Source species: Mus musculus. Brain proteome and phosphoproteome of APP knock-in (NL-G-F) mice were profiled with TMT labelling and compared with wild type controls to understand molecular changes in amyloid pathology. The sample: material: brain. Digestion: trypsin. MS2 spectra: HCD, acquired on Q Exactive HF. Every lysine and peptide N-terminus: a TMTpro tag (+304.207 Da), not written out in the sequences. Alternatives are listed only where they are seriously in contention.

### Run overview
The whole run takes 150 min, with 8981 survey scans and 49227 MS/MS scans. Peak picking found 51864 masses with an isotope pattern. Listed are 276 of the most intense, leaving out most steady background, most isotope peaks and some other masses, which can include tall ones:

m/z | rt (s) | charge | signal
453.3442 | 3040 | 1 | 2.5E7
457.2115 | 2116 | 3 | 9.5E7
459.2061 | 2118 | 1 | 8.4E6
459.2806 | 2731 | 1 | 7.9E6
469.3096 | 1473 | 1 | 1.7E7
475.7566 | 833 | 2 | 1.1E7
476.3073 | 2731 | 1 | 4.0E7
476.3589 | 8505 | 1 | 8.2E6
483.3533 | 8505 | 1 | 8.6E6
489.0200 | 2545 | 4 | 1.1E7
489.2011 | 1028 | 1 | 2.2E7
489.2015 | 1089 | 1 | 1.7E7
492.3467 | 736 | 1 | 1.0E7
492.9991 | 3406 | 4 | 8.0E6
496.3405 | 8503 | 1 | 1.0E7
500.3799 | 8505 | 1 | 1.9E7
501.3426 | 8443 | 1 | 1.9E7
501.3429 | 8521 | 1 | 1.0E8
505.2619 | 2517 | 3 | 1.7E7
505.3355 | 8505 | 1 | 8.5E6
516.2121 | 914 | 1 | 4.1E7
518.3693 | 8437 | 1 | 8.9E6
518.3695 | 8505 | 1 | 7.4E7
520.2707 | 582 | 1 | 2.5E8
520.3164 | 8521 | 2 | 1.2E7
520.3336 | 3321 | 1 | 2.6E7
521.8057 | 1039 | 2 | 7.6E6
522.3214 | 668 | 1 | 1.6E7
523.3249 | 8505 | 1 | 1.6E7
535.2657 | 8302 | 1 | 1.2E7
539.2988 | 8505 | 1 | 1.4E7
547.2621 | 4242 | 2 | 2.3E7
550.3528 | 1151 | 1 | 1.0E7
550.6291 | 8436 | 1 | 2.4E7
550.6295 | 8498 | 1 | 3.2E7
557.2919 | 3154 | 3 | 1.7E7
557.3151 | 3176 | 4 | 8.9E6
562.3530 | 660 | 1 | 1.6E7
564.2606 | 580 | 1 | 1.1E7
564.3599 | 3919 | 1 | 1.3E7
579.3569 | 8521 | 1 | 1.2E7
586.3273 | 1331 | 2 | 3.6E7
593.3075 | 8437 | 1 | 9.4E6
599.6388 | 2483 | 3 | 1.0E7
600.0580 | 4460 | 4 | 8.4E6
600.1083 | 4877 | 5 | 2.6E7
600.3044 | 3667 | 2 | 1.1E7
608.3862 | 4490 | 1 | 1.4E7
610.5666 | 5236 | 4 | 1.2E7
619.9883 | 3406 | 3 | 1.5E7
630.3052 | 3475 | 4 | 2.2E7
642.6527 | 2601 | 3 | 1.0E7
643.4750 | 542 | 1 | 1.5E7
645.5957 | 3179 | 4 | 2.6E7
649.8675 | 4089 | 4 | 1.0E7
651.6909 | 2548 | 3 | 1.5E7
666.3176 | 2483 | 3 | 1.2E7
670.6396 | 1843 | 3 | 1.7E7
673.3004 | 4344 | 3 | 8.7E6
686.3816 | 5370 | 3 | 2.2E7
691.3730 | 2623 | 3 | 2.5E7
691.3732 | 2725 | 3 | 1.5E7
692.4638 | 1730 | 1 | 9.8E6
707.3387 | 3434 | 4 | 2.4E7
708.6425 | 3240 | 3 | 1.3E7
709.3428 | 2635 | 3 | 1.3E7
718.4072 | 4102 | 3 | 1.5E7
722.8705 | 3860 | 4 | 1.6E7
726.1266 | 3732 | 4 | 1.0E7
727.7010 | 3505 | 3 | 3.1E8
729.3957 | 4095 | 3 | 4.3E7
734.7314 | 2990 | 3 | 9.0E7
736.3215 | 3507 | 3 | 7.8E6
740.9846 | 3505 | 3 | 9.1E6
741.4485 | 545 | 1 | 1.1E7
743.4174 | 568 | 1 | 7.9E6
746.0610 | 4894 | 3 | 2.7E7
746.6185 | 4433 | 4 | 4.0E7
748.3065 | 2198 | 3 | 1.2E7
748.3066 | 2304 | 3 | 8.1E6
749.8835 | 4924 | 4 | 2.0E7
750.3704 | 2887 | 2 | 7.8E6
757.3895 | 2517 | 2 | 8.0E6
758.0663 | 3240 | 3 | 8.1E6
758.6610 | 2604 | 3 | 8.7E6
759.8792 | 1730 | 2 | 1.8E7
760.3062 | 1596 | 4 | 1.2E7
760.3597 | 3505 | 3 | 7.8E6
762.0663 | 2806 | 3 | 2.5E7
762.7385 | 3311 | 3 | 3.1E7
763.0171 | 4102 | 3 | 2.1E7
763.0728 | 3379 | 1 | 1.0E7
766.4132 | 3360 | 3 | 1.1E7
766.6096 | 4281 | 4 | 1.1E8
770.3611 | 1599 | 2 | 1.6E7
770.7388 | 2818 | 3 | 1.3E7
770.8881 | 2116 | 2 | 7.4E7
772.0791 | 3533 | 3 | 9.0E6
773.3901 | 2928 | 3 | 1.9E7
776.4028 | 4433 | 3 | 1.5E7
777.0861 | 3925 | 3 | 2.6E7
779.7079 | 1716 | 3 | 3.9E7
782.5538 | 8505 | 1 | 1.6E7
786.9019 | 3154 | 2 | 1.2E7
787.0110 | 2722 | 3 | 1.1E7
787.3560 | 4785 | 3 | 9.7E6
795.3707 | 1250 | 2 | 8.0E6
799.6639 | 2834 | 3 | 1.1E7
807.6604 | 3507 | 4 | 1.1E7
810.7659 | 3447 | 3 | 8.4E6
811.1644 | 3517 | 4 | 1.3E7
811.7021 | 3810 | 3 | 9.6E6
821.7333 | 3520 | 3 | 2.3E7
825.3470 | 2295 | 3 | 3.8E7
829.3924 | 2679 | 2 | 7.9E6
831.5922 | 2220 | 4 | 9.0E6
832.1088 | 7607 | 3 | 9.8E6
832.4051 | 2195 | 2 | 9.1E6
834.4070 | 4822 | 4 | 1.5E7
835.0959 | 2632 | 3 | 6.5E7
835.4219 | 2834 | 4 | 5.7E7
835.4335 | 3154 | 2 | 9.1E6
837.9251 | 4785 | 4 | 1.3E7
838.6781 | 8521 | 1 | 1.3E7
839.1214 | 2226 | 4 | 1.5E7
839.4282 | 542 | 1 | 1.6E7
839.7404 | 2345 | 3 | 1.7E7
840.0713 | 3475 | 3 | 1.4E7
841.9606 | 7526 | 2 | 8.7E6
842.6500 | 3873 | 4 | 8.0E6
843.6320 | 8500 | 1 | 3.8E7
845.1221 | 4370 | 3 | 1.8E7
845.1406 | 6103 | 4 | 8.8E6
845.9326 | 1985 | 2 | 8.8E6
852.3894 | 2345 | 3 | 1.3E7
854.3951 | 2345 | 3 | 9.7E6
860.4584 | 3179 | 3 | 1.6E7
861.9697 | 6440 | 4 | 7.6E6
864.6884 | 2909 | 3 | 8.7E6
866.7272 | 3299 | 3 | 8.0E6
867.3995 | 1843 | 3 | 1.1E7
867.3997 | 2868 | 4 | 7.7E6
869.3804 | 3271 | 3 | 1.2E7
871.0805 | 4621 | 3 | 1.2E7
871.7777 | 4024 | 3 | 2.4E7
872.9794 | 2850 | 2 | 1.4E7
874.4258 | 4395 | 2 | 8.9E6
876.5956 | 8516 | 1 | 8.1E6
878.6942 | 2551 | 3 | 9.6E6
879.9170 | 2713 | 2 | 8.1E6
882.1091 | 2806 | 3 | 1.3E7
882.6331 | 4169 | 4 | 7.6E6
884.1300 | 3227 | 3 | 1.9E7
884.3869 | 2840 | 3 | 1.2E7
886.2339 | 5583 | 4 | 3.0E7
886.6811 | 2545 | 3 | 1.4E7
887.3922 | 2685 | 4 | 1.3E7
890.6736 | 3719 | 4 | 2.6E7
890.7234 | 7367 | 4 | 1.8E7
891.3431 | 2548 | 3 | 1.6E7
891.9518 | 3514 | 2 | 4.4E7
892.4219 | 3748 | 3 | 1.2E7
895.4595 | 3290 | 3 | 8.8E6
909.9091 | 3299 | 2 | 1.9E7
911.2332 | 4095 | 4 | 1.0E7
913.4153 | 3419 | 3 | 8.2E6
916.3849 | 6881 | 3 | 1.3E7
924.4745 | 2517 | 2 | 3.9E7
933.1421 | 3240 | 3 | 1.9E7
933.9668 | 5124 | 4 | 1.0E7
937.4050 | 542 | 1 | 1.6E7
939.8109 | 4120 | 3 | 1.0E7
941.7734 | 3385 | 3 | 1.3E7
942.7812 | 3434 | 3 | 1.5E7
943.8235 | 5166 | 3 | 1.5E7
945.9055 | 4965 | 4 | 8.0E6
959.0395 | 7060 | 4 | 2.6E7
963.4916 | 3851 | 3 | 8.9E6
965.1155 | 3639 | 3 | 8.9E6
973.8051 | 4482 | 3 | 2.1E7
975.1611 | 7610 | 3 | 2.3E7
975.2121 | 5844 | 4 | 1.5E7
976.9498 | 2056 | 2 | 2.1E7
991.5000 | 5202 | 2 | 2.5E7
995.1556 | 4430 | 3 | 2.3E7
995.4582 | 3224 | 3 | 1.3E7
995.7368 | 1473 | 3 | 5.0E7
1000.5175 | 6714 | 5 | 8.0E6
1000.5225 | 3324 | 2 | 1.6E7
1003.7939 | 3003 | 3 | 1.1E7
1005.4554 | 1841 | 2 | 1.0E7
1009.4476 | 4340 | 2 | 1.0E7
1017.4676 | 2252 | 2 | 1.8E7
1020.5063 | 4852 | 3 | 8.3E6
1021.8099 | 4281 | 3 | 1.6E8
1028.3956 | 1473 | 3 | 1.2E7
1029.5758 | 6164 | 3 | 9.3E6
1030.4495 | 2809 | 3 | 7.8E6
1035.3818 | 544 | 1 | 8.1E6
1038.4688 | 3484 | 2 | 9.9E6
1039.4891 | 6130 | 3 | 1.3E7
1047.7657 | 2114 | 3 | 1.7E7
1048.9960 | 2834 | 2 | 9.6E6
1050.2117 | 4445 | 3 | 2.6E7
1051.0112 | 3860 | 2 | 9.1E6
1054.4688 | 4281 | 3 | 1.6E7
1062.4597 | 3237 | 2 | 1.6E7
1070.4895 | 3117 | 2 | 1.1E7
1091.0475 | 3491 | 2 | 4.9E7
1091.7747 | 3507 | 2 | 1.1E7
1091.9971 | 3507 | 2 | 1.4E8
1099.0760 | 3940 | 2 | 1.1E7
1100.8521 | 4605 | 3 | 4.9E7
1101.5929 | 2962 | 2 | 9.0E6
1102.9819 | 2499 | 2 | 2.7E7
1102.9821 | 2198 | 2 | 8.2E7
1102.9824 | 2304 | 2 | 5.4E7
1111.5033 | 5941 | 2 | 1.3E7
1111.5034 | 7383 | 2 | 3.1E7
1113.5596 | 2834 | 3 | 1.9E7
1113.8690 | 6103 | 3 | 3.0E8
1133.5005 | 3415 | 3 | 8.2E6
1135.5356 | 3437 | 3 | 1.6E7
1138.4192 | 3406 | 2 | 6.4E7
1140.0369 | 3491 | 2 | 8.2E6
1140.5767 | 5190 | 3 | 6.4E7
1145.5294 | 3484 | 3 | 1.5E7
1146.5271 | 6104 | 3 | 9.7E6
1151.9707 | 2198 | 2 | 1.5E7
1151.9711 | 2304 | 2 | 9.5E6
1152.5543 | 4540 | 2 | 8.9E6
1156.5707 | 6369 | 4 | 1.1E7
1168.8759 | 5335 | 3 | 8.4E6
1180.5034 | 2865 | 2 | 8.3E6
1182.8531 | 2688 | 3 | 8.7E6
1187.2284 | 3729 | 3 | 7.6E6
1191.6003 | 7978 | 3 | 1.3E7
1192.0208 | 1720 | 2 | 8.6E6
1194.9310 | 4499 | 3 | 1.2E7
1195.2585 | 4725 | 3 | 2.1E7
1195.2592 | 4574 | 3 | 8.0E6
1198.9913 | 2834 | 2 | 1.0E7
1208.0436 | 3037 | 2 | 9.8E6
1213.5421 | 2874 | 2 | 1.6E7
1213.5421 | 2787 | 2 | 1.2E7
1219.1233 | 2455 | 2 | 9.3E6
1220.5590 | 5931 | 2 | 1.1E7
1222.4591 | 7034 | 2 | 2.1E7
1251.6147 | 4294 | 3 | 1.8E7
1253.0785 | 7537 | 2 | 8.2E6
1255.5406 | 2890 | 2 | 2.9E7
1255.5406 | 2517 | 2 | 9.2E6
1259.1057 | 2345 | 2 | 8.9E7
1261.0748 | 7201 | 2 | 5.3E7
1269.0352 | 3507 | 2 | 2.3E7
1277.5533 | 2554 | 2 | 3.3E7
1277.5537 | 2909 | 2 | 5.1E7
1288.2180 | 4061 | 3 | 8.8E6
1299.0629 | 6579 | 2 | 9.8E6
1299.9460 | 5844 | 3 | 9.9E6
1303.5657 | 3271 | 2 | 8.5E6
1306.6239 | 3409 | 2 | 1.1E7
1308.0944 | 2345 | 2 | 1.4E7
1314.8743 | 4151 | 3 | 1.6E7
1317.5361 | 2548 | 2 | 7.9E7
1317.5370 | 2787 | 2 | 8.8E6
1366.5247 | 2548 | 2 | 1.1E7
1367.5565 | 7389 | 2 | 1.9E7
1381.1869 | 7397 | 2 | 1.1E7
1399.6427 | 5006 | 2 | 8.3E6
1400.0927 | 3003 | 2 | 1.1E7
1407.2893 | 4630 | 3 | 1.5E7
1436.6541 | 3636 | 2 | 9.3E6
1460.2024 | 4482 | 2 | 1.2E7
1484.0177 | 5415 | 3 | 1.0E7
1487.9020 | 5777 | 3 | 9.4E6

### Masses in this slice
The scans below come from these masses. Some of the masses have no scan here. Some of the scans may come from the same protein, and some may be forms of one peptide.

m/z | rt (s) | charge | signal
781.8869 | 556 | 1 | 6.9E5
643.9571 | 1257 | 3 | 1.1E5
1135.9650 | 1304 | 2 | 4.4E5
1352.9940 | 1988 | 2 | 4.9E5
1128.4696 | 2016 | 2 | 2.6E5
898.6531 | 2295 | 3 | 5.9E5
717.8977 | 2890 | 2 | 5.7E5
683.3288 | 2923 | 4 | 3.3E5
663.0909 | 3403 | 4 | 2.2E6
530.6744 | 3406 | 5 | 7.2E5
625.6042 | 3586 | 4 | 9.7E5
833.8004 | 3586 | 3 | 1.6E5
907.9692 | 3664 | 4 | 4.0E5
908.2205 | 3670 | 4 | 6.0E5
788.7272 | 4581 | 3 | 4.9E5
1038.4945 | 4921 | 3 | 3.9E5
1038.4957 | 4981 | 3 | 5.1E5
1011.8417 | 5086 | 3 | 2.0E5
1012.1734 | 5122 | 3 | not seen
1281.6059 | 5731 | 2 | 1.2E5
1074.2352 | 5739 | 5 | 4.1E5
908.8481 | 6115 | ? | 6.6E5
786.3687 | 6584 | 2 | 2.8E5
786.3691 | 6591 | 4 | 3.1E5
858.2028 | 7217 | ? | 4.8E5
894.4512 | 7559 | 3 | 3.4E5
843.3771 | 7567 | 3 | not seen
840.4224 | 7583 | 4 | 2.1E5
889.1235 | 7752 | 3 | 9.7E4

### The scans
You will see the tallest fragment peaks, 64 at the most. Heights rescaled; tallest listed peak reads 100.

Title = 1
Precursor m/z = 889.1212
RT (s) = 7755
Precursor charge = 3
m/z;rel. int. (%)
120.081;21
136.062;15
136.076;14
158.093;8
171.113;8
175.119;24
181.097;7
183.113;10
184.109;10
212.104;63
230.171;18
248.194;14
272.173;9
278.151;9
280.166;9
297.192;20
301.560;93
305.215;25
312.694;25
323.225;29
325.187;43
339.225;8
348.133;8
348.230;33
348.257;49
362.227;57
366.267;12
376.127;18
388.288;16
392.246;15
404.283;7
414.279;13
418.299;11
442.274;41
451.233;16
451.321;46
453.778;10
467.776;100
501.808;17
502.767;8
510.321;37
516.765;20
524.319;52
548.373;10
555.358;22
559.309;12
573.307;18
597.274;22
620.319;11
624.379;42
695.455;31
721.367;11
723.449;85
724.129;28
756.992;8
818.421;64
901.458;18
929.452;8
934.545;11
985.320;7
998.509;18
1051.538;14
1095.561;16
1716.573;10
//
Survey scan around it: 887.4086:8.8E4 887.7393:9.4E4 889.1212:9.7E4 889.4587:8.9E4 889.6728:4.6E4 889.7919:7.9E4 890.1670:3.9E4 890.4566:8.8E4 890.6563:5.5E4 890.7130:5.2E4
Candidate: HLS[Phospho]VPNIIITPPT[Phospho]PTGMGLSR
Assignment confidence: 99%
Identified fragments:
175.12	y1 +R
620.32	y6
721.37	y7 +T
818.42	y8 +P
597.27	y11 2+ +PPT[Phospho]
442.27	b1 +H
555.36	b2 +L
516.77	b6 2+
573.31	b7 2+ +I
158.09	y1-NH3
901.46	y9-H3PO4
451.23	y9-H3PO4 2+
998.51	y10-H3PO4
1095.56	y11-H3PO4
624.38	b3-H3PO4
312.69	b3-H3PO4 2+
723.45	b4-H3PO4
362.23	b4-H3PO4 2+
934.55	b6-H3PO4
467.78	b6-H3PO4 2+
524.32	b7-H3PO4 2+
414.28	a1
171.11	int. GL
184.11	int. PN-CO
212.10	int. PN
325.19	int. PNI
376.13	int. PPT[Phospho]
305.22	whole tag

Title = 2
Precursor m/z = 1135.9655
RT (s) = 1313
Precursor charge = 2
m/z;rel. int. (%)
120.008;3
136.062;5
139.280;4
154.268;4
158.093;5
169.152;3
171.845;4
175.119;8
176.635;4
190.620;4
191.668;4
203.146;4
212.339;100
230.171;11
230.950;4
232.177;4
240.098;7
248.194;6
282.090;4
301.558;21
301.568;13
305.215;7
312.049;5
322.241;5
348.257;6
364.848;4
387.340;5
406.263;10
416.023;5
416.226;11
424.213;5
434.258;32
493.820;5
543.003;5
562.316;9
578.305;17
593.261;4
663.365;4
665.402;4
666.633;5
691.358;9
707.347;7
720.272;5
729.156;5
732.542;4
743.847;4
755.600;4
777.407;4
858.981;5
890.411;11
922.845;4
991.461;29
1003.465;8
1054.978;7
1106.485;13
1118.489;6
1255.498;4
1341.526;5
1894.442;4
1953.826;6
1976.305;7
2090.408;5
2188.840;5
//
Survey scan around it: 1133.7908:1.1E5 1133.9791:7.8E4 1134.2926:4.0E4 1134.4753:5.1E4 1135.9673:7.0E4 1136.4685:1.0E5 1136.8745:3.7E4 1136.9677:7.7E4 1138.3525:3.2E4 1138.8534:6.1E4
Candidate: EQENM[Oxidation]DDTNS[Phospho]EQQFR
Assignment confidence: 90%
Not ruled out: EQENM[Oxidation]DDT[Phospho]NSEQQFR, probability 10%
Positional isomers that this scan does not fully resolve.
Identified fragments, assuming the first:
175.12	y1 +R
578.31	y4 +QQF
707.35	y5 +E
434.26	b1 +E
562.32	b2 +Q
691.36	b3 +E
158.09	y1-NH3
890.41	y7-H3PO4
991.46	y8-H3PO4
1106.49	y9-H3PO4
1003.47	b6-CH4SO
1118.49	b7-CH4SO
406.26	a1
663.37	a3
305.22	whole tag

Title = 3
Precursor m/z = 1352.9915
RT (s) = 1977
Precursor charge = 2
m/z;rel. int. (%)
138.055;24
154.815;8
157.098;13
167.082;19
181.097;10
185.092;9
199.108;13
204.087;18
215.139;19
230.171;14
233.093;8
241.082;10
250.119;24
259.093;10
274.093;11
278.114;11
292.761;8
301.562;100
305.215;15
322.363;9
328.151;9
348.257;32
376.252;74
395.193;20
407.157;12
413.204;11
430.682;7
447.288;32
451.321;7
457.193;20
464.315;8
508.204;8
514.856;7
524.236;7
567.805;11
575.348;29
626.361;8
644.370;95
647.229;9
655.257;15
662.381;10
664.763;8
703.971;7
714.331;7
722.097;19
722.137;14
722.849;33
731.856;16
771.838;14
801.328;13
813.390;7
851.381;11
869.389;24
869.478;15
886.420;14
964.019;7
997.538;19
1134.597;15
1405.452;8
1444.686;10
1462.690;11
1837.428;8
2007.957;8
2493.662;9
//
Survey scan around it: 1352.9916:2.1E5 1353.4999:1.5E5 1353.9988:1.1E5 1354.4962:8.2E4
Candidate: AAQS[Phospho]PQQHS[Phospho]S[Phospho]GDPTEEES[Phospho]PV
Assignment confidence: 65%
Not ruled out: AAQS[Phospho]PQQHS[Phospho]S[Phospho]GDPT[Phospho]EEESPV, probability 10%
Positional isomers that this scan does not fully resolve.
Identified fragments, assuming the first:
215.14	y2 +PV
376.25	b1 +A
447.29	b2 +A
575.35	b3 +Q
413.20	y4-H3PO4
869.39	y8-H3PO4
644.37	b4-H3PO4
869.48	b6-H3PO4
997.54	b7-H3PO4
1134.60	b8-H3PO4
348.26	a1
328.15	int. PTE
457.19	int. PTEE
305.22	whole tag

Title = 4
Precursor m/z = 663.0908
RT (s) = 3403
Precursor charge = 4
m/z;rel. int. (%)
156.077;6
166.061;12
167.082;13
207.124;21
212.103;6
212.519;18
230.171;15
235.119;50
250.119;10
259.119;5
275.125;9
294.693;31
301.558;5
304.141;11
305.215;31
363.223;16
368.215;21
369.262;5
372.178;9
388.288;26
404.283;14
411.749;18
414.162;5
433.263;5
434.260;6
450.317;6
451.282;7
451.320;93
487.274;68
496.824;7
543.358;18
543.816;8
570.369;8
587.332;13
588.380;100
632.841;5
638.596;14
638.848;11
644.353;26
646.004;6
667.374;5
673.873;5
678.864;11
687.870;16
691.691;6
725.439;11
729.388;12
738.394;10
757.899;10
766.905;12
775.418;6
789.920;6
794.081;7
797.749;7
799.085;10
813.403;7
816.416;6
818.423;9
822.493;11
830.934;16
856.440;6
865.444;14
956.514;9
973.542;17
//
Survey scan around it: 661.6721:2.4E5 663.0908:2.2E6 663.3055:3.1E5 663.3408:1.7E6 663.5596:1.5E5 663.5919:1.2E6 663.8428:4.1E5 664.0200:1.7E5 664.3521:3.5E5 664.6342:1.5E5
Candidate: VRPNSDLSNSTGQS[Phospho]PHHK
Assignment confidence: 90%
Identified fragments:
451.32	y1 +K
588.38	y2 +H
294.69	y2 2+
725.44	y3 +H
363.22	y3 2+
822.49	y4 +P
411.75	y4 2+
404.28	b1 +V
973.54	b6
487.27	b6 2+
543.82	b7 2+ +L
587.33	b8 2+ +S
644.35	b9 2+ +N
687.87	b10 2+ +S
738.39	b11 2+ +T
766.91	b12 2+ +G
830.93	b13 2+ +Q
570.37	y2-H2O
632.84	y9-H3PO4 2+
789.92	y12-H3PO4 2+
543.36	b2-NH3
956.51	b6-NH3
678.86	b10-H2O 2+
729.39	b11-H2O 2+
757.90	b12-H2O 2+
865.44	b14-H3PO4 2+
638.60	parent-H3PO4 4+
207.12	int. PH-CO
212.10	int. PN
235.12	int. PH
275.13	int. HH
372.18	int. PHH
414.16	int. PNSD
305.22	whole tag
638.85	parent-H3PO4 4+ M+1

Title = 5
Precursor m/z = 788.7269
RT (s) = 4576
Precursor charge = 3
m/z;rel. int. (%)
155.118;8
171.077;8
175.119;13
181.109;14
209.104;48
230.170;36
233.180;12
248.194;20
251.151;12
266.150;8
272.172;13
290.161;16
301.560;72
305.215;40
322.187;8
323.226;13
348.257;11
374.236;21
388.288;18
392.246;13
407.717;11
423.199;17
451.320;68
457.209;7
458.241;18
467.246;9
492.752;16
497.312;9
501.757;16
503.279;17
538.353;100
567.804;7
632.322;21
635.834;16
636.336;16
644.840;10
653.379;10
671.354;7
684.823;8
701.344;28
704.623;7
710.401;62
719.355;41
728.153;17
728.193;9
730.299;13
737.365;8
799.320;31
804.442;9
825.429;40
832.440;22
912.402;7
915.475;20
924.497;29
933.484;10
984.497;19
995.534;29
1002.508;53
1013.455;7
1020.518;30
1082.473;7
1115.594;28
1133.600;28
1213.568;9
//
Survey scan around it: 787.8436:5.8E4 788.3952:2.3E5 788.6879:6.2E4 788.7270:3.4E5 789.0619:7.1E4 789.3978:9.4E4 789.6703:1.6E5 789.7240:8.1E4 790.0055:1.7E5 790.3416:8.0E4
Candidate: S[Phospho]EESLTSLHAVDGDSK via the M+1 peak
Assignment confidence: 99%
Identified fragments:
451.32	y1 +K
538.35	y2 +S
653.38	y3 +D
710.40	y4 +G
825.43	y5 +D
924.50	y6 +V
995.53	y7 +A
730.30	b3 +S[Phospho]EE
684.82	b9 2+
503.28	b2-H3PO4
632.32	b3-H3PO4
719.36	b4-H3PO4
799.32	b4-H2O
832.44	b5-H3PO4
912.40	b5-H2O
933.48	b6-H3PO4
1013.46	b6-H2O
1020.52	b7-H3PO4
1133.60	b8-H3PO4
1213.57	b8-H2O
635.83	b9-H3PO4 2+
671.35	b10-H3PO4 2+
181.11	int. HA-CO
209.10	int. HA
251.15	int. LH
322.19	int. LHA
423.20	int. HAVD
305.22	whole tag
636.34	b9-H3PO4 2+ M+1

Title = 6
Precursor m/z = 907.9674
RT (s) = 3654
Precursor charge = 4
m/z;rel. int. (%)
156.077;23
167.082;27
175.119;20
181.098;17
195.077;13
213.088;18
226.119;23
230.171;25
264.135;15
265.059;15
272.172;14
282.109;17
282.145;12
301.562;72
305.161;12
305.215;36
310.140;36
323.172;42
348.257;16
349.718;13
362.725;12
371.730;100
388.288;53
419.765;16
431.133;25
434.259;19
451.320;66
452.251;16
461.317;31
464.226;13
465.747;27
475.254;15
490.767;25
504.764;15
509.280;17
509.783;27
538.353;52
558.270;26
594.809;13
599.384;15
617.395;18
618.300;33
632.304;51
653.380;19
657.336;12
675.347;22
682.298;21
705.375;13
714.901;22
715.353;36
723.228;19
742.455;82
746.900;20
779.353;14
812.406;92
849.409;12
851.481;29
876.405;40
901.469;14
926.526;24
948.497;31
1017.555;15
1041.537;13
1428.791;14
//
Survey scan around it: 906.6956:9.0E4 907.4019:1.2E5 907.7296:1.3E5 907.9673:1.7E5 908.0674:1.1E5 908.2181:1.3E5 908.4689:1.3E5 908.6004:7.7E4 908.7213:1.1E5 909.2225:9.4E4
Candidate: RPTT[Phospho]PAPTPTTPPQPPDPSKPPPGPM[Oxidation]QH
Assignment confidence: 80%
Not ruled out: RPT[Phospho]TPAPTPTTPPQPPDPSKPPPGPM[Oxidation]QH, probability 10%
Positional isomers that this scan does not fully resolve.
Identified fragments, assuming the first:
156.08	y1 +H
682.30	y6
779.35	y7 +P
876.41	y8 +P
746.90	y11 2+ +PSK
901.47	y14 2+ +PPD
461.32	b1 +R
504.76	b6 2+
464.23	y4-CH4SO
618.30	y6-CH4SO
715.35	y7-CH4SO
812.41	y8-CH4SO
1428.79	y11-CH4SO
714.90	y11-CH4SO 2+
742.46	b4-H3PO4
371.73	b4-H3PO4 2+
594.81	b8-H2O 2+
310.14	int. PPD
323.17	int. PPQ
599.38	int. PSK-H2O
617.40	int. PSK
632.30	int. PPQPPD
926.53	int. PPDPSK
305.22	whole tag

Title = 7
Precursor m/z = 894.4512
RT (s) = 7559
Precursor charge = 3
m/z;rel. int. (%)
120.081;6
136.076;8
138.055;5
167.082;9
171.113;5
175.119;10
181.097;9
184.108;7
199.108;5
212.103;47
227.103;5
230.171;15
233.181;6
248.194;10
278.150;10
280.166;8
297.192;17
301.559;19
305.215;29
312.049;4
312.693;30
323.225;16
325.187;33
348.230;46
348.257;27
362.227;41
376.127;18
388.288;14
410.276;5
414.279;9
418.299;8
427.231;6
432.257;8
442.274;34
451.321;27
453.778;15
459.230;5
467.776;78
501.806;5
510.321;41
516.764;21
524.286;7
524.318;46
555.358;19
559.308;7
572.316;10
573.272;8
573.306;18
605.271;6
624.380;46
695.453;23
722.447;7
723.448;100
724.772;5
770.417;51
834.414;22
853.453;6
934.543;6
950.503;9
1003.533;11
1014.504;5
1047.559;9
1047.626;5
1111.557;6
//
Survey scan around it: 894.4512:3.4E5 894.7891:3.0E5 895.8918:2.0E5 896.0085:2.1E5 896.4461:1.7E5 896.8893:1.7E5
Relative to scan 1, this peptide measures about 15.99 Da heavier. Shared peaks include scan 1's b1, b2, b6 2+, b7 2+ and y1. Moved by the same mass, divided by the ion's charge: that scan's y8 to 834.41, y11 2+ to 605.27.
Candidate: HLS[Phospho]VPNIIITPPT[Phospho]PTGM[Oxidation]GLSR
Assignment confidence: 95%
Identified fragments:
175.12	y1 +R
432.26	y4 +GLS
834.41	y8
605.27	y11 2+ +PPT[Phospho]
442.27	b1 +H
555.36	b2 +L
516.76	b6 2+
573.31	b7 2+ +I
572.32	y6-CH4SO
770.42	y8-CH4SO
459.23	y9-H3PO4 2+
1111.56	y11-H3PO4
573.27	y11-CH4SO 2+
624.38	b3-H3PO4
312.69	b3-H3PO4 2+
723.45	b4-H3PO4
362.23	b4-H3PO4 2+
934.54	b6-H3PO4
1014.50	b6-H2O
467.78	b6-H3PO4 2+
1047.63	b7-H3PO4
524.32	b7-H3PO4 2+
414.28	a1
171.11	int. GL
181.10	int. TP-H2O
184.11	int. PN-CO
199.11	int. TP
212.10	int. PN
325.19	int. PNI
376.13	int. PPT[Phospho]
305.22	whole tag

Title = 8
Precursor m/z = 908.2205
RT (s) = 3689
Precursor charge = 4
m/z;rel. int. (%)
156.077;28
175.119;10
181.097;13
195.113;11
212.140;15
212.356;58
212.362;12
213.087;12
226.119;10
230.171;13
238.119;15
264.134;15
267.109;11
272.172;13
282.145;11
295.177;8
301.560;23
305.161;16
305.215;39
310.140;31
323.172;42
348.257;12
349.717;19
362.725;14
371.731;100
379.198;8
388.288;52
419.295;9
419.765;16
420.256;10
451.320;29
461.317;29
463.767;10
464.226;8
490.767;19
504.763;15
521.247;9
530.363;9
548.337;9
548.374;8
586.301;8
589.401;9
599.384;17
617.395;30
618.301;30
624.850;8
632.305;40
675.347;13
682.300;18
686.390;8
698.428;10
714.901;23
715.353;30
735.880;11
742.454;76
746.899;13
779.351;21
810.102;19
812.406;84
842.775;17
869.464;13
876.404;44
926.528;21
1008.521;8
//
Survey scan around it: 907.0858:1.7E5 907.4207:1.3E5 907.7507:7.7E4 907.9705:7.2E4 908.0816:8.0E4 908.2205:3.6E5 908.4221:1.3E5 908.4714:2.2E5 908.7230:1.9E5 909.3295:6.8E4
Candidate: RPTT[Phospho]PAPTPTTPPQPPDPSKPPPGPM[Oxidation]QH via the M+1 peak
Assignment confidence: 80%
Not ruled out: RPT[Phospho]TPAPTPTTPPQPPDPSKPPPGPM[Oxidation]QH via the M+1 peak, probability 10%
Positional isomers that this scan does not fully resolve.
Identified fragments, assuming the first:
156.08	y1 +H
682.30	y6
779.35	y7 +P
876.40	y8 +P
746.90	y11 2+ +PSK
461.32	b1 +R
1008.52	b6
504.76	b6 2+
267.11	y2-NH3
464.23	y4-CH4SO
521.25	y5-CH4SO
618.30	y6-CH4SO
715.35	y7-CH4SO
812.41	y8-CH4SO
714.90	y11-CH4SO 2+
742.45	b4-H3PO4
371.73	b4-H3PO4 2+
420.26	b5-H3PO4 2+
310.14	int. PPD
323.17	int. PPQ
599.38	int. PSK-H2O
617.40	int. PSK
632.31	int. PPQPPD
926.53	int. PPDPSK
305.22	whole tag

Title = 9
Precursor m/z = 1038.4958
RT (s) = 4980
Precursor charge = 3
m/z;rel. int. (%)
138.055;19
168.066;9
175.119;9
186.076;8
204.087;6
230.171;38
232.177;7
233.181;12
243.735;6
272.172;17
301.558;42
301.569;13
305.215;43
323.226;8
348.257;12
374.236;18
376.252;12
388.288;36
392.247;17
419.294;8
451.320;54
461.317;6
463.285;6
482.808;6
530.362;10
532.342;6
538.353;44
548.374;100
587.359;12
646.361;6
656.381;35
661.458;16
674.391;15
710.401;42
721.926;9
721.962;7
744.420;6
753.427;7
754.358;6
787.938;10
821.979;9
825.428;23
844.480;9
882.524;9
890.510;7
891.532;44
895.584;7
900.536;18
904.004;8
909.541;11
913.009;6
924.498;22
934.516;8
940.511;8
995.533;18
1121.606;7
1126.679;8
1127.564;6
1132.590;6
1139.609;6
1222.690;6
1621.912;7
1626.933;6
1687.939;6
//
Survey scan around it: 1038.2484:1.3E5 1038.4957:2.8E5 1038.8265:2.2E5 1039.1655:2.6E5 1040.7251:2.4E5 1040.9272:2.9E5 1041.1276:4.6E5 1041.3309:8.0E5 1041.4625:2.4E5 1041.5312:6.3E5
Candidate: SAKS[Phospho]EES[Phospho]LTS[Phospho]LHAVDGDSK
Assignment confidence: 40%
Not ruled out: SAKS[Phospho]EESLT[Phospho]S[Phospho]LHAVDGDSK, probability 30%; SAKS[Phospho]EES[Phospho]LT[Phospho]SLHAVDGDSK, probability 25%
Positional isomers that this scan does not fully resolve.
Identified fragments, assuming the first:
451.32	y1 +K
538.35	y2 +S
710.40	y4 +GD
825.43	y5 +D
924.50	y6 +V
995.53	y7 +A
1132.59	y8 +H
392.25	b1 +S
463.29	b2 +A
895.58	b3 +K
482.81	b4-H3PO4 2+
1222.69	b6-H3PO4
305.22	whole tag

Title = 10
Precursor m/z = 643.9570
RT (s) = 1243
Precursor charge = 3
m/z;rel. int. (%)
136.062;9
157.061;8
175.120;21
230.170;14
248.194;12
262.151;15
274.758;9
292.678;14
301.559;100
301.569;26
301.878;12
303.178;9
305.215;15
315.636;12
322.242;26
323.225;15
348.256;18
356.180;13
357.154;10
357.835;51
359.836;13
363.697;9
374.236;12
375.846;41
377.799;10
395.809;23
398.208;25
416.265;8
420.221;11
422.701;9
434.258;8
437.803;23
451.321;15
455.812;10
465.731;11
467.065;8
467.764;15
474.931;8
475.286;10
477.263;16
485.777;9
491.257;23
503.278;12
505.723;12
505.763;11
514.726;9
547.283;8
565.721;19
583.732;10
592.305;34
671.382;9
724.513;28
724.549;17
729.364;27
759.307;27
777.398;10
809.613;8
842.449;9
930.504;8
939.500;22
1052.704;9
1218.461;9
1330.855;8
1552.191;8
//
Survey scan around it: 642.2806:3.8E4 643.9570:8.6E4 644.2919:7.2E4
Candidate: S[Phospho]THNS[Phospho]PIHTATGSR
Assignment confidence: 85%
Not ruled out: ST[Phospho]HNS[Phospho]PIHTATGSR, probability 15%
Positional isomers that this scan does not fully resolve.
Identified fragments, assuming the first:
175.12	y1 +R
262.15	y2 +S
420.22	y4 +TG
491.26	y5 +A
592.31	y6 +T
729.36	y7 +H
842.45	y8 +I
939.50	y9 +P
356.18	y7-H2O 2+
475.29	b2-H3PO4
363.70	b4-H3PO4 2+
305.22	whole tag

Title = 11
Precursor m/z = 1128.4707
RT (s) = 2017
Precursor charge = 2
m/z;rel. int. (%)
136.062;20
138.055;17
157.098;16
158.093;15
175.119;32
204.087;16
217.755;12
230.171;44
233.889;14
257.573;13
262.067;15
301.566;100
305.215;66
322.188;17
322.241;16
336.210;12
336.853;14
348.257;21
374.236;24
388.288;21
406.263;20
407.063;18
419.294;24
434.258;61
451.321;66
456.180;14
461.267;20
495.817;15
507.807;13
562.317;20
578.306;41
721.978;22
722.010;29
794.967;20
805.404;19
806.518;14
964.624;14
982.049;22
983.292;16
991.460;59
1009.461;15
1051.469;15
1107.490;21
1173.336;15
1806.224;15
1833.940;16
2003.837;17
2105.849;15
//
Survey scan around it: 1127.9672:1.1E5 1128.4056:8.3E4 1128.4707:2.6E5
Candidate: EQENMDDT[Phospho]NSEQQFR via the M+1 peak
Assignment confidence: 65%
Not ruled out: EQENMDDTNS[Phospho]EQQFR via the M+1 peak, probability 30%
Positional isomers that this scan does not fully resolve.
Identified fragments, assuming the first:
175.12	y1 +R
322.19	y2 +F
578.31	y4 +QQ
434.26	b1 +E
562.32	b2 +Q
805.40	b4 +EN
1051.47	b6 +MD
158.09	y1-NH3
991.46	y8-H3PO4
406.26	a1
305.22	whole tag

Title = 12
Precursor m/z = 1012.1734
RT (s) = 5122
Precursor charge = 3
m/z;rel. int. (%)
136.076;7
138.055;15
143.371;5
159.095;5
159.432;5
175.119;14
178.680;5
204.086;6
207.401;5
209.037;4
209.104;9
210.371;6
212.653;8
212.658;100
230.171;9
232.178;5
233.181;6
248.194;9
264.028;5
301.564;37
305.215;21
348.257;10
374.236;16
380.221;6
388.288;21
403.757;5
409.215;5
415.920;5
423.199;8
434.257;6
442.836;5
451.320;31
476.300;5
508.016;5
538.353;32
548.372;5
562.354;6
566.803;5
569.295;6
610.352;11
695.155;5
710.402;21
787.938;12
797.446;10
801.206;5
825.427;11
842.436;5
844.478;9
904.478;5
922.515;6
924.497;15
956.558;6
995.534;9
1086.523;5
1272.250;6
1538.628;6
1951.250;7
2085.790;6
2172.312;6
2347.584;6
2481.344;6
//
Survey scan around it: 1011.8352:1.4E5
Candidate: S[Phospho]AKS[Phospho]EESLTSLHAVDGDSK via the M+1 peak
Assignment confidence: 25%
Not ruled out: S[Phospho]AKSEES[Phospho]LTSLHAVDGDSK via the M+1 peak, probability 20%; S[Phospho]AKSEESLTS[Phospho]LHAVDGDSK via the M+1 peak, probability 15%; S[Phospho]AKSEESLT[Phospho]SLHAVDGDSK via the M+1 peak, probability 15%
Positional isomers that this scan does not fully resolve.
Identified fragments, assuming the first:
451.32	y1 +K
538.35	y2 +S
710.40	y4 +GD
825.43	y5 +D
924.50	y6 +V
995.53	y7 +A
566.80	y8 2+ +H
305.22	whole tag

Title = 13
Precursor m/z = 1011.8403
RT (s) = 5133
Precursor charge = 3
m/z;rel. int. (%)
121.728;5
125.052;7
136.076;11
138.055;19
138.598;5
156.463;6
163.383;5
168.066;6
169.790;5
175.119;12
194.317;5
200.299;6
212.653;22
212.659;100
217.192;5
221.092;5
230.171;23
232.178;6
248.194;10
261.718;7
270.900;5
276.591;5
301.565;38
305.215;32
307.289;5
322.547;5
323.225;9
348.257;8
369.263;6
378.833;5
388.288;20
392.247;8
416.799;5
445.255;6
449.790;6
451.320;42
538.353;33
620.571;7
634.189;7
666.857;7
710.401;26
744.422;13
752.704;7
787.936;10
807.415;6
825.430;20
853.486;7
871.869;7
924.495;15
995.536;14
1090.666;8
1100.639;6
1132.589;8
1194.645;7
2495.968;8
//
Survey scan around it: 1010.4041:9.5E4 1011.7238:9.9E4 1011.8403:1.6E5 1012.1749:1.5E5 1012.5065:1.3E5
Candidate: SAKS[Phospho]EES[Phospho]LTSLHAVDGDSK
Assignment confidence: 35%
Not ruled out: SAKS[Phospho]EESLT[Phospho]SLHAVDGDSK, probability 25%; SAKSEES[Phospho]LT[Phospho]SLHAVDGDSK, probability 15%; SAKS[Phospho]EESLTS[Phospho]LHAVDGDSK, probability 5%
Positional isomers that this scan does not fully resolve.
Identified fragments, assuming the first:
451.32	y1 +K
538.35	y2 +S
710.40	y4 +GD
825.43	y5 +D
924.50	y6 +V
995.54	y7 +A
1132.59	y8 +H
666.86	y10 2+ +SL
392.25	b1 +S
807.42	y5-H2O
305.22	whole tag

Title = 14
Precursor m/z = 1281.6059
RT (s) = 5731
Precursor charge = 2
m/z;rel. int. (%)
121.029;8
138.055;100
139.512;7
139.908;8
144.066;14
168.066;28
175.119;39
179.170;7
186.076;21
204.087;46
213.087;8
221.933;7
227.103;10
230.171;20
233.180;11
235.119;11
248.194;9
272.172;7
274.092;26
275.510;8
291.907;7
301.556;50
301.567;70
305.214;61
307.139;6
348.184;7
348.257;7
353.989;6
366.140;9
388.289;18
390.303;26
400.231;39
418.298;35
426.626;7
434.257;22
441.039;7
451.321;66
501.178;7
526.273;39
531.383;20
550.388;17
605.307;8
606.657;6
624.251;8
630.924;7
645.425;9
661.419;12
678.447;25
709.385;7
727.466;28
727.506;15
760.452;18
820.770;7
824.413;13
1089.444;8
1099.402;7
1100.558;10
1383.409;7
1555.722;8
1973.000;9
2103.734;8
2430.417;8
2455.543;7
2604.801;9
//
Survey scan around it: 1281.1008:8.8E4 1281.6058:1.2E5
Candidate: IINDS[Phospho]DSESEET[Phospho]VQVK via the M+1 peak
Assignment confidence: 25%
Not ruled out: IINDS[Phospho]DS[Phospho]ESEETVQVK via the M+1 peak, probability 25%; IINDS[Phospho]DSES[Phospho]EETVQVK via the M+1 peak, probability 20%; IINDSDS[Phospho]ESEET[Phospho]VQVK via the M+1 peak, probability 5%
Positional isomers that this scan does not fully resolve.
Identified fragments, assuming the first:
451.32	y1 +K
550.39	y2 +V
678.45	y3 +Q
418.30	b1 +I
531.38	b2 +I
645.43	b3 +N
760.45	b4 +D
661.42	y3-NH3
390.30	a1
305.21	whole tag

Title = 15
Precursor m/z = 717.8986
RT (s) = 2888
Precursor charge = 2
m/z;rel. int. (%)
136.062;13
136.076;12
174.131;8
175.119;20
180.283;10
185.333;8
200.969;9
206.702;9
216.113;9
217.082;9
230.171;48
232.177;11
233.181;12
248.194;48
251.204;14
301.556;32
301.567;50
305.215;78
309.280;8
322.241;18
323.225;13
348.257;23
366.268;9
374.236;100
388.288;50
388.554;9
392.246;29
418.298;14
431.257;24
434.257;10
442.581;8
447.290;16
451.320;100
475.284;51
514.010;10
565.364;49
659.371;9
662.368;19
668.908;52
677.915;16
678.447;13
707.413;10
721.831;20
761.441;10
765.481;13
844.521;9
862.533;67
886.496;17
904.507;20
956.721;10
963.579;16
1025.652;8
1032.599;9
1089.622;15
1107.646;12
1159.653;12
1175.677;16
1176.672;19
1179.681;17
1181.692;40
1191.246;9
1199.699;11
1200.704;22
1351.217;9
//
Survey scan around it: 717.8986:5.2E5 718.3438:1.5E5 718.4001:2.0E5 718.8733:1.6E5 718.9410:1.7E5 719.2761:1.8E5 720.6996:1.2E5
Candidate: ST[Phospho]PSLNK
Assignment confidence: 60%
Not ruled out: S[Phospho]TPSLNK, probability 35%
Positional isomers that this scan does not fully resolve.
Identified fragments, assuming the first:
451.32	y1 +K
565.36	y2 +N
678.45	y3 +L
765.48	y4 +S
862.53	y5 +P
392.25	b1 +S
374.24	y4-H2O 2+
844.52	y5-H2O
475.28	b2-H3PO4
659.37	b4-H3PO4
886.50	b6-H3PO4
668.91	parent-H3PO4 2+
305.22	whole tag

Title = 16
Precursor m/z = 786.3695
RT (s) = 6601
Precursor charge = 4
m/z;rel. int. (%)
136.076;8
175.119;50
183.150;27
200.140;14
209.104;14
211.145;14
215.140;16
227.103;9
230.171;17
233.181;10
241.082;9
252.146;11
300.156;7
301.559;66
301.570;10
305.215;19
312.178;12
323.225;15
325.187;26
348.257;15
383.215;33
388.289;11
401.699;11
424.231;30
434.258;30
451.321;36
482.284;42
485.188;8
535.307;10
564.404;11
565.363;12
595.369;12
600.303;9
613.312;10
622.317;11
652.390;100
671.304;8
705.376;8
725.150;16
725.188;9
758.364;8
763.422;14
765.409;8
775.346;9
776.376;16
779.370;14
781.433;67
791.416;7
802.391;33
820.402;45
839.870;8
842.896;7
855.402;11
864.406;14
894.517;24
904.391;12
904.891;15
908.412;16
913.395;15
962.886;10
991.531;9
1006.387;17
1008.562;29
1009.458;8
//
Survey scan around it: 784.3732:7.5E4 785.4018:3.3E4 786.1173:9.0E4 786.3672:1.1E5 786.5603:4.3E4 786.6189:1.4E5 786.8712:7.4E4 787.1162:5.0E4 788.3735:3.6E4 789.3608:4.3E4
Candidate: ETT[Phospho]SDPSRT[Phospho]PEEEPLNLEGLVAHR via the M+1 peak
Assignment confidence: 40%
Not ruled out: ETTS[Phospho]DPSRT[Phospho]PEEEPLNLEGLVAHR via the M+1 peak, probability 30%; ETT[Phospho]SDPS[Phospho]RTPEEEPLNLEGLVAHR via the M+1 peak, probability 15%; ETTS[Phospho]DPS[Phospho]RTPEEEPLNLEGLVAHR via the M+1 peak, probability 10%
Positional isomers that this scan does not fully resolve.
Identified fragments, assuming the first:
175.12	y1 +R
312.18	y2 +H
383.22	y3 +A
482.28	y4 +V
595.37	y5 +L
652.39	y6 +G
781.43	y7 +E
894.52	y8 +L
1008.56	y9 +N
434.26	b1 +E
535.31	b2 +T
763.42	y7-H2O
991.53	y9-NH3
705.38	b4-H3PO4
820.40	b5-H3PO4
671.30	b9-H3PO4 2+
913.40	b13-H3PO4 2+
183.15	int. PL-CO
209.10	int. AH
211.15	int. PL
227.10	int. PE
300.16	int. LEG
325.19	int. PLN
485.19	int. PEEE
305.22	whole tag

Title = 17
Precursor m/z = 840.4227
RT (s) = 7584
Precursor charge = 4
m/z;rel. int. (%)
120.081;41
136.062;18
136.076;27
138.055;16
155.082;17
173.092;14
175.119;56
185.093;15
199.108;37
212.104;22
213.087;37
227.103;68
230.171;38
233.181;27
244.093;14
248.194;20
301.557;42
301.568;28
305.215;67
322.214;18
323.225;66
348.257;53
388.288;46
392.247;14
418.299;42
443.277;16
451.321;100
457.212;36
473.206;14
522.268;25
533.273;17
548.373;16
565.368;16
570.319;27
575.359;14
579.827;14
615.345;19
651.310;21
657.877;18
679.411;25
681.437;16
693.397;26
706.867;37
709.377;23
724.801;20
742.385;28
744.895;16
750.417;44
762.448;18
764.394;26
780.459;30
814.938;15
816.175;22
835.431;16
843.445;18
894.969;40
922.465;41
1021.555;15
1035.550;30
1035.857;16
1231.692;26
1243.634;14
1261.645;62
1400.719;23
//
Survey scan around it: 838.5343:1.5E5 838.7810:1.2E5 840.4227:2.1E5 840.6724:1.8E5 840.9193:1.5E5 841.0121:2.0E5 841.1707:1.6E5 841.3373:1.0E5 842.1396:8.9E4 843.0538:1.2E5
Candidate: RLS[Phospho]LESEGANEGATAAPELSALEEAFRR
Assignment confidence: 85%
Identified fragments:
175.12	y1 +R
709.38	y12 2+
744.90	y13 2+ +A
894.97	y17 2+
1400.72	y12-NH3
322.21	b3-H3PO4 2+
443.28	b5-H3PO4 2+
579.83	b8-H3PO4 2+
615.35	b9-H3PO4 2+
922.47	b16-H3PO4 2+
120.08	immonium F
305.22	whole tag

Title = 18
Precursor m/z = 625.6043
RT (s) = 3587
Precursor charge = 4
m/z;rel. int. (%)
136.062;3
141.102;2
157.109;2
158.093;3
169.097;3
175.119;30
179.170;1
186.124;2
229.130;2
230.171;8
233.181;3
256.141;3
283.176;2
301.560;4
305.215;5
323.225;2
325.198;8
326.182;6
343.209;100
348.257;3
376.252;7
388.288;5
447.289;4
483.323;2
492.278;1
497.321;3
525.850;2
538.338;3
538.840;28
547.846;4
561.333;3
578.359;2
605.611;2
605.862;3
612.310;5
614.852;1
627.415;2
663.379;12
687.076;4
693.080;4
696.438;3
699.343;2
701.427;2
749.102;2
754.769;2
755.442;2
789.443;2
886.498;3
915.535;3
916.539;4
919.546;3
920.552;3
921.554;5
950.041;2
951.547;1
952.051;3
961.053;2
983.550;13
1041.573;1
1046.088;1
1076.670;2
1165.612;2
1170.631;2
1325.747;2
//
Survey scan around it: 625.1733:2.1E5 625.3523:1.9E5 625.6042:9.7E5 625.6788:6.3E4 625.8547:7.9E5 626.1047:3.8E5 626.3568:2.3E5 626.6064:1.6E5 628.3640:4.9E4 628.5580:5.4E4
Candidate: AANKT[Phospho]PPKSPGDPAR
Assignment confidence: 99%
Identified fragments:
175.12	y1 +R
343.21	y3 +PA
612.31	y6 +PGD
699.34	y7 +S
614.85	y9 2+ +PK
1325.75	y10 +P
663.38	y10 2+
376.25	b1 +A
447.29	b2 +A
561.33	b3 +N
497.32	b4 2+ +K
157.11	y1-H2O
158.09	y1-NH3
229.13	y2-NH3
325.20	y3-H2O
326.18	y3-NH3
1076.67	b5-H3PO4
538.84	b5-H3PO4 2+
348.26	a1
141.10	int. PA-CO
169.10	int. PA
627.42	int. PPK
886.50	int. PKSPGD
305.22	whole tag

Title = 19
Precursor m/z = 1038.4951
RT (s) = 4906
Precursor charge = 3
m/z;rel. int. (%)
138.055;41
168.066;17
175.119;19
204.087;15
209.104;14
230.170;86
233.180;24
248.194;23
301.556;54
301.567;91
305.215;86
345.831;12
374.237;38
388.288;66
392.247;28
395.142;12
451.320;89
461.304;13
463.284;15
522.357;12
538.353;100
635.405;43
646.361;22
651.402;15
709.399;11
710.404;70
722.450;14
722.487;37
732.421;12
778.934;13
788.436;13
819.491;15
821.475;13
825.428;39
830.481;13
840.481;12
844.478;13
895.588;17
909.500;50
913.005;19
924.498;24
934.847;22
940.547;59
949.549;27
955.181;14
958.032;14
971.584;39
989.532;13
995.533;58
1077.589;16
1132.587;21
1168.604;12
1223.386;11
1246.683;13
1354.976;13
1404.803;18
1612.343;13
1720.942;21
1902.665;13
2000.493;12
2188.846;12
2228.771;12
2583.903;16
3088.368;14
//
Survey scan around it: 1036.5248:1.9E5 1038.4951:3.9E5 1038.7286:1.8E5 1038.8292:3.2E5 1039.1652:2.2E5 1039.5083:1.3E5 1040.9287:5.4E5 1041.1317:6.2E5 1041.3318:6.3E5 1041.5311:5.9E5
Candidate: SAKS[Phospho]EES[Phospho]LTS[Phospho]LHAVDGDSK
Assignment confidence: 35%
Not ruled out: SAKS[Phospho]EESLT[Phospho]S[Phospho]LHAVDGDSK, probability 25%; SAKS[Phospho]EES[Phospho]LT[Phospho]SLHAVDGDSK, probability 20%; SAKSEES[Phospho]LT[Phospho]S[Phospho]LHAVDGDSK, probability 15%
Positional isomers that this scan does not fully resolve.
Identified fragments, assuming the first:
451.32	y1 +K
538.35	y2 +S
710.40	y4 +GD
825.43	y5 +D
924.50	y6 +V
995.53	y7 +A
1132.59	y8 +H
392.25	b1 +S
463.28	b2 +A
895.59	b3 +K
305.22	whole tag

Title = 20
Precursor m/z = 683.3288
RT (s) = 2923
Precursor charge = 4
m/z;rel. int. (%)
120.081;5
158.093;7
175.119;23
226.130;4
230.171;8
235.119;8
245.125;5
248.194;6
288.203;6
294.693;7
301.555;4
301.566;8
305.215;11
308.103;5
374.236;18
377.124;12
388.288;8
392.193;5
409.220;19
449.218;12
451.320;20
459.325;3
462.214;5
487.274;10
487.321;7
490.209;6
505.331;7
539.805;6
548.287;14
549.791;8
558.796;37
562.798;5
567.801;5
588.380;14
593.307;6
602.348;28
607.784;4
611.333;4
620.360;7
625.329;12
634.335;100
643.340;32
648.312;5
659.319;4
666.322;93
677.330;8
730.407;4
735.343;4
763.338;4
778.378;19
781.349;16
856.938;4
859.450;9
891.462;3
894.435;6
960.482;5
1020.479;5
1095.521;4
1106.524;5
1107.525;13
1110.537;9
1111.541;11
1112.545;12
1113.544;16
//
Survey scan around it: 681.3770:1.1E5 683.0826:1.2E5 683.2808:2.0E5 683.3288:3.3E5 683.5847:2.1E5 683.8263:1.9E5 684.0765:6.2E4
Candidate: unassigned

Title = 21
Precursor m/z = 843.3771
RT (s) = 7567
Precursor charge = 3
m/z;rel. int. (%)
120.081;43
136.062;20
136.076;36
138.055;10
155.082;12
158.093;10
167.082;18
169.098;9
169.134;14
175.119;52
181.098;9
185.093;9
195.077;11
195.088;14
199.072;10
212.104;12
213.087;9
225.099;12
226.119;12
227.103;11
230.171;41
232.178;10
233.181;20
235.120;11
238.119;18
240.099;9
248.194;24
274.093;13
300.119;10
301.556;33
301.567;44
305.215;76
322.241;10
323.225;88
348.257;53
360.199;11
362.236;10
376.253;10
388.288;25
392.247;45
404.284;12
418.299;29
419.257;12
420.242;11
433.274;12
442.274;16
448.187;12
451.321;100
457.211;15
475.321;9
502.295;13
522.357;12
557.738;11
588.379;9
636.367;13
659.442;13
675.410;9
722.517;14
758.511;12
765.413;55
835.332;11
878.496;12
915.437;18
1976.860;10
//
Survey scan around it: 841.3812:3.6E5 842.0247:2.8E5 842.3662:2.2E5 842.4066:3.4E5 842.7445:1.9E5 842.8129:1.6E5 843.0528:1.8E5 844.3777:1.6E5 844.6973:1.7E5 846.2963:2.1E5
Candidate: no reliable match

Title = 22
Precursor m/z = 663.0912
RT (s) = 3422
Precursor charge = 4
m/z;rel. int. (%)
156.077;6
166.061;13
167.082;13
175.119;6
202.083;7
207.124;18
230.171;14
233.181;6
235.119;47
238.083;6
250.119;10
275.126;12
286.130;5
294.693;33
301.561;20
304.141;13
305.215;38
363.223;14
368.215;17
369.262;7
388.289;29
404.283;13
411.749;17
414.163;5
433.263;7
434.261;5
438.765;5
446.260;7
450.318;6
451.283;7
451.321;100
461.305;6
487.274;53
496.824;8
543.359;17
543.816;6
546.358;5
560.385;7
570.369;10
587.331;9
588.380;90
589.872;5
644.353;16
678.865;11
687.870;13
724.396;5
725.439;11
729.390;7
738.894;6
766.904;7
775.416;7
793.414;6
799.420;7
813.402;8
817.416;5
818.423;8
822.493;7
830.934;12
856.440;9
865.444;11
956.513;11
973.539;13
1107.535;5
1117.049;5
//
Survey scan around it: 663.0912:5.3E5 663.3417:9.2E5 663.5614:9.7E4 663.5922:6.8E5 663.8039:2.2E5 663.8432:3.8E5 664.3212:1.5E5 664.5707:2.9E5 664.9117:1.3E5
Same precursor as scan 4 and at about the same time. The peaks in common include scan 4's b13 2+, y1, y2, y2 2+, y3, y3 2+, y4 and y4 2+.
Candidate: VRPNSDLSNSTGQS[Phospho]PHHK
Assignment confidence: 98%
Identified fragments:
451.32	y1 +K
588.38	y2 +H
294.69	y2 2+
725.44	y3 +H
363.22	y3 2+
822.49	y4 +P
411.75	y4 2+
404.28	b1 +V
560.39	b2 +R
973.54	b6
487.27	b6 2+
543.82	b7 2+ +L
587.33	b8 2+ +S
644.35	b9 2+ +N
687.87	b10 2+ +S
766.90	b12 2+ +TG
830.93	b13 2+ +Q
570.37	y2-H2O
446.26	y5-H3PO4 2+
543.36	b2-NH3
956.51	b6-NH3
678.87	b10-H2O 2+
729.39	b11-H2O 2+
865.44	b14-H3PO4 2+
202.08	int. NS
207.12	int. PH-CO
235.12	int. PH
275.13	int. HH
414.16	int. PNSD
305.22	whole tag

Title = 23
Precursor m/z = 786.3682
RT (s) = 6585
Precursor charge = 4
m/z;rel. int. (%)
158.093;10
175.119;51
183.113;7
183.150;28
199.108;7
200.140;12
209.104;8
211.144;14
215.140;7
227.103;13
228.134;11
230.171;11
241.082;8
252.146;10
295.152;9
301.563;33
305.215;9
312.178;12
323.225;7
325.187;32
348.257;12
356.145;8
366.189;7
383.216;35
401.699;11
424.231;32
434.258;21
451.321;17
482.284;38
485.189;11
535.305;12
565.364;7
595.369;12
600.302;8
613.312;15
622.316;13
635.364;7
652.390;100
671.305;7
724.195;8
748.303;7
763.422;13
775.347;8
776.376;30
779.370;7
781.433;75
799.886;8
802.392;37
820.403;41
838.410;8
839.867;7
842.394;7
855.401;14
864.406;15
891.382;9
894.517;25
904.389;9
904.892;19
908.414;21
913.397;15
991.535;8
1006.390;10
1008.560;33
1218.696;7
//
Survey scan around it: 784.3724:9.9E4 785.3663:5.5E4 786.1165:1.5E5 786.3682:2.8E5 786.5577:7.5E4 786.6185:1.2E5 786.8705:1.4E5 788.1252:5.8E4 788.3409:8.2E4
Candidate: ETTSDPS[Phospho]RT[Phospho]PEEEPLNLEGLVAHR via the M+1 peak
Assignment confidence: 40%
Not ruled out: ETT[Phospho]SDPSRT[Phospho]PEEEPLNLEGLVAHR via the M+1 peak, probability 20%; ETTS[Phospho]DPSRT[Phospho]PEEEPLNLEGLVAHR via the M+1 peak, probability 20%; ETT[Phospho]SDPS[Phospho]RTPEEEPLNLEGLVAHR via the M+1 peak, probability 5%
Positional isomers that this scan does not fully resolve.
Identified fragments, assuming the first:
175.12	y1 +R
312.18	y2 +H
383.22	y3 +A
482.28	y4 +V
595.37	y5 +L
652.39	y6 +G
781.43	y7 +E
894.52	y8 +L
1008.56	y9 +N
1218.70	y11 +PL
434.26	b1 +E
535.31	b2 +T
838.41	b5 +TSD
158.09	y1-NH3
295.15	y2-NH3
366.19	y3-NH3
635.36	y6-NH3
763.42	y7-H2O
991.54	y9-NH3
820.40	b5-H2O
671.31	b9-H3PO4 2+
913.40	b13-H3PO4 2+
183.15	int. PL-CO
199.11	int. PE-CO
200.14	int. LN-CO
209.10	int. AH
211.14	int. PL
227.10	int. PE
228.13	int. LN
325.19	int. PLN
356.15	int. PEE
485.19	int. PEEE
305.22	whole tag

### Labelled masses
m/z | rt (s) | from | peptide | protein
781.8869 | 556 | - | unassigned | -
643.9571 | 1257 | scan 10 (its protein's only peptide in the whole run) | S[Phospho]THNS[Phospho]PIHTATGSR (site uncertain) | C2cd5 (or a close relative) (rests on one peptide)
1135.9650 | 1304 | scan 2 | EQENM[Oxidation]DDTNS[Phospho]EQQFR (site uncertain) | Fry
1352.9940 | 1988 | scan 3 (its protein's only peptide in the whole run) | AAQS[Phospho]PQQHS[Phospho]S[Phospho]GDPTEEES[Phospho]PV (uncertain) | Slc16a1, if the peptide is right (rests on one peptide)
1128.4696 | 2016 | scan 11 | EQENMDDT[Phospho]NSEQQFR via the M+1 peak (site uncertain) | Fry
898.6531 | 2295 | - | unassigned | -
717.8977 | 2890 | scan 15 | ST[Phospho]PSLNK (site uncertain) | Fry
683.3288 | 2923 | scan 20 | unassigned | -
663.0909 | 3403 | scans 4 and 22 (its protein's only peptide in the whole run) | VRPNSDLSNSTGQS[Phospho]PHHK | Mark3 (rests on one peptide)
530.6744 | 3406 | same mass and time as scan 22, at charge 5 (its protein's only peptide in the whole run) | VRPNSDLSNSTGQS[Phospho]PHHK | Mark3 (rests on one peptide)
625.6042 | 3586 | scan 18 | AANKT[Phospho]PPKSPGDPAR | Tppp
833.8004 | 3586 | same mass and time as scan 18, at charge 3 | AANKT[Phospho]PPKSPGDPAR | Tppp
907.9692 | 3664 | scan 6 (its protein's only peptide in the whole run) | RPTT[Phospho]PAPTPTTPPQPPDPSKPPPGPM[Oxidation]QH (site uncertain) | Ppp1r11 (rests on one peptide)
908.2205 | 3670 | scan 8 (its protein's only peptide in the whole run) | RPTT[Phospho]PAPTPTTPPQPPDPSKPPPGPM[Oxidation]QH via the M+1 peak (site uncertain) | Ppp1r11 (rests on one peptide)
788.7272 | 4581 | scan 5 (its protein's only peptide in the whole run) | S[Phospho]EESLTSLHAVDGDSK via the M+1 peak | Arhgap32 (rests on one peptide)
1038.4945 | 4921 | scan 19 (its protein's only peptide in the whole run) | SAKS[Phospho]EES[Phospho]LTS[Phospho]LHAVDGDSK (site uncertain) | Arhgap32 (rests on one peptide)
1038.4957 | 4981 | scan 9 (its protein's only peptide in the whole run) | SAKS[Phospho]EES[Phospho]LTS[Phospho]LHAVDGDSK (site uncertain) | Arhgap32 (rests on one peptide)
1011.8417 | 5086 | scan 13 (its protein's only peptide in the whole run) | SAKS[Phospho]EES[Phospho]LTSLHAVDGDSK (site uncertain) | Arhgap32 (rests on one peptide)
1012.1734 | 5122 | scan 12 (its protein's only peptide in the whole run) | S[Phospho]AKS[Phospho]EESLTSLHAVDGDSK via the M+1 peak (only a guess) | Arhgap32, if the peptide is right (rests on one peptide)
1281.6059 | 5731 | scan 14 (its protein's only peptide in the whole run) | IINDS[Phospho]DSESEET[Phospho]VQVK via the M+1 peak (only a guess) | Rfc1, if the peptide is right (rests on one peptide)
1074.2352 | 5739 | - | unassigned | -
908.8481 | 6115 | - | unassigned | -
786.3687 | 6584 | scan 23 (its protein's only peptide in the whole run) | ETTSDPS[Phospho]RT[Phospho]PEEEPLNLEGLVAHR via the M+1 peak (site uncertain) | Tns1 (rests on one peptide)
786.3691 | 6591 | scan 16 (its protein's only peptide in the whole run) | ETT[Phospho]SDPSRT[Phospho]PEEEPLNLEGLVAHR via the M+1 peak (site uncertain) | Tns1 (rests on one peptide)
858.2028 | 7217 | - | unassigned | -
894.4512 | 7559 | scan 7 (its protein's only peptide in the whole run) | HLS[Phospho]VPNIIITPPT[Phospho]PTGM[Oxidation]GLSR | Uncharacterized protein C16orf74 homolog (Q8K1L6) (rests on one peptide)
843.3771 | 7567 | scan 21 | unassigned | -
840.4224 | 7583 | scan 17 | RLS[Phospho]LESEGANEGATAAPELSALEEAFRR | Tppp
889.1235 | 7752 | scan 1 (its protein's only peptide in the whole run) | HLS[Phospho]VPNIIITPPT[Phospho]PTGMGLSR | Uncharacterized protein C16orf74 homolog (Q8K1L6) (rests on one peptide)

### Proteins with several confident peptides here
- Scans 2, 11 and 15: 2 peptides of Protein furry homolog (Fry, E9Q8I9). These scans cover residues 2450-2464 and 2515-2521 of its 3020 residues.
- Scans 5, 9, 13 and 19: 2 peptides of Rho GTPase-activating protein 32 (Arhgap32, Q811P8). These scans cover residues 703-721 of its 2089 residues. Scan 12 may belong here too.
- Scans 17 and 18: 2 peptides of Tubulin polymerization-promoting protein (Tppp, Q7TQD2). These scans cover residues 11-25 and 29-56 of its 218 residues.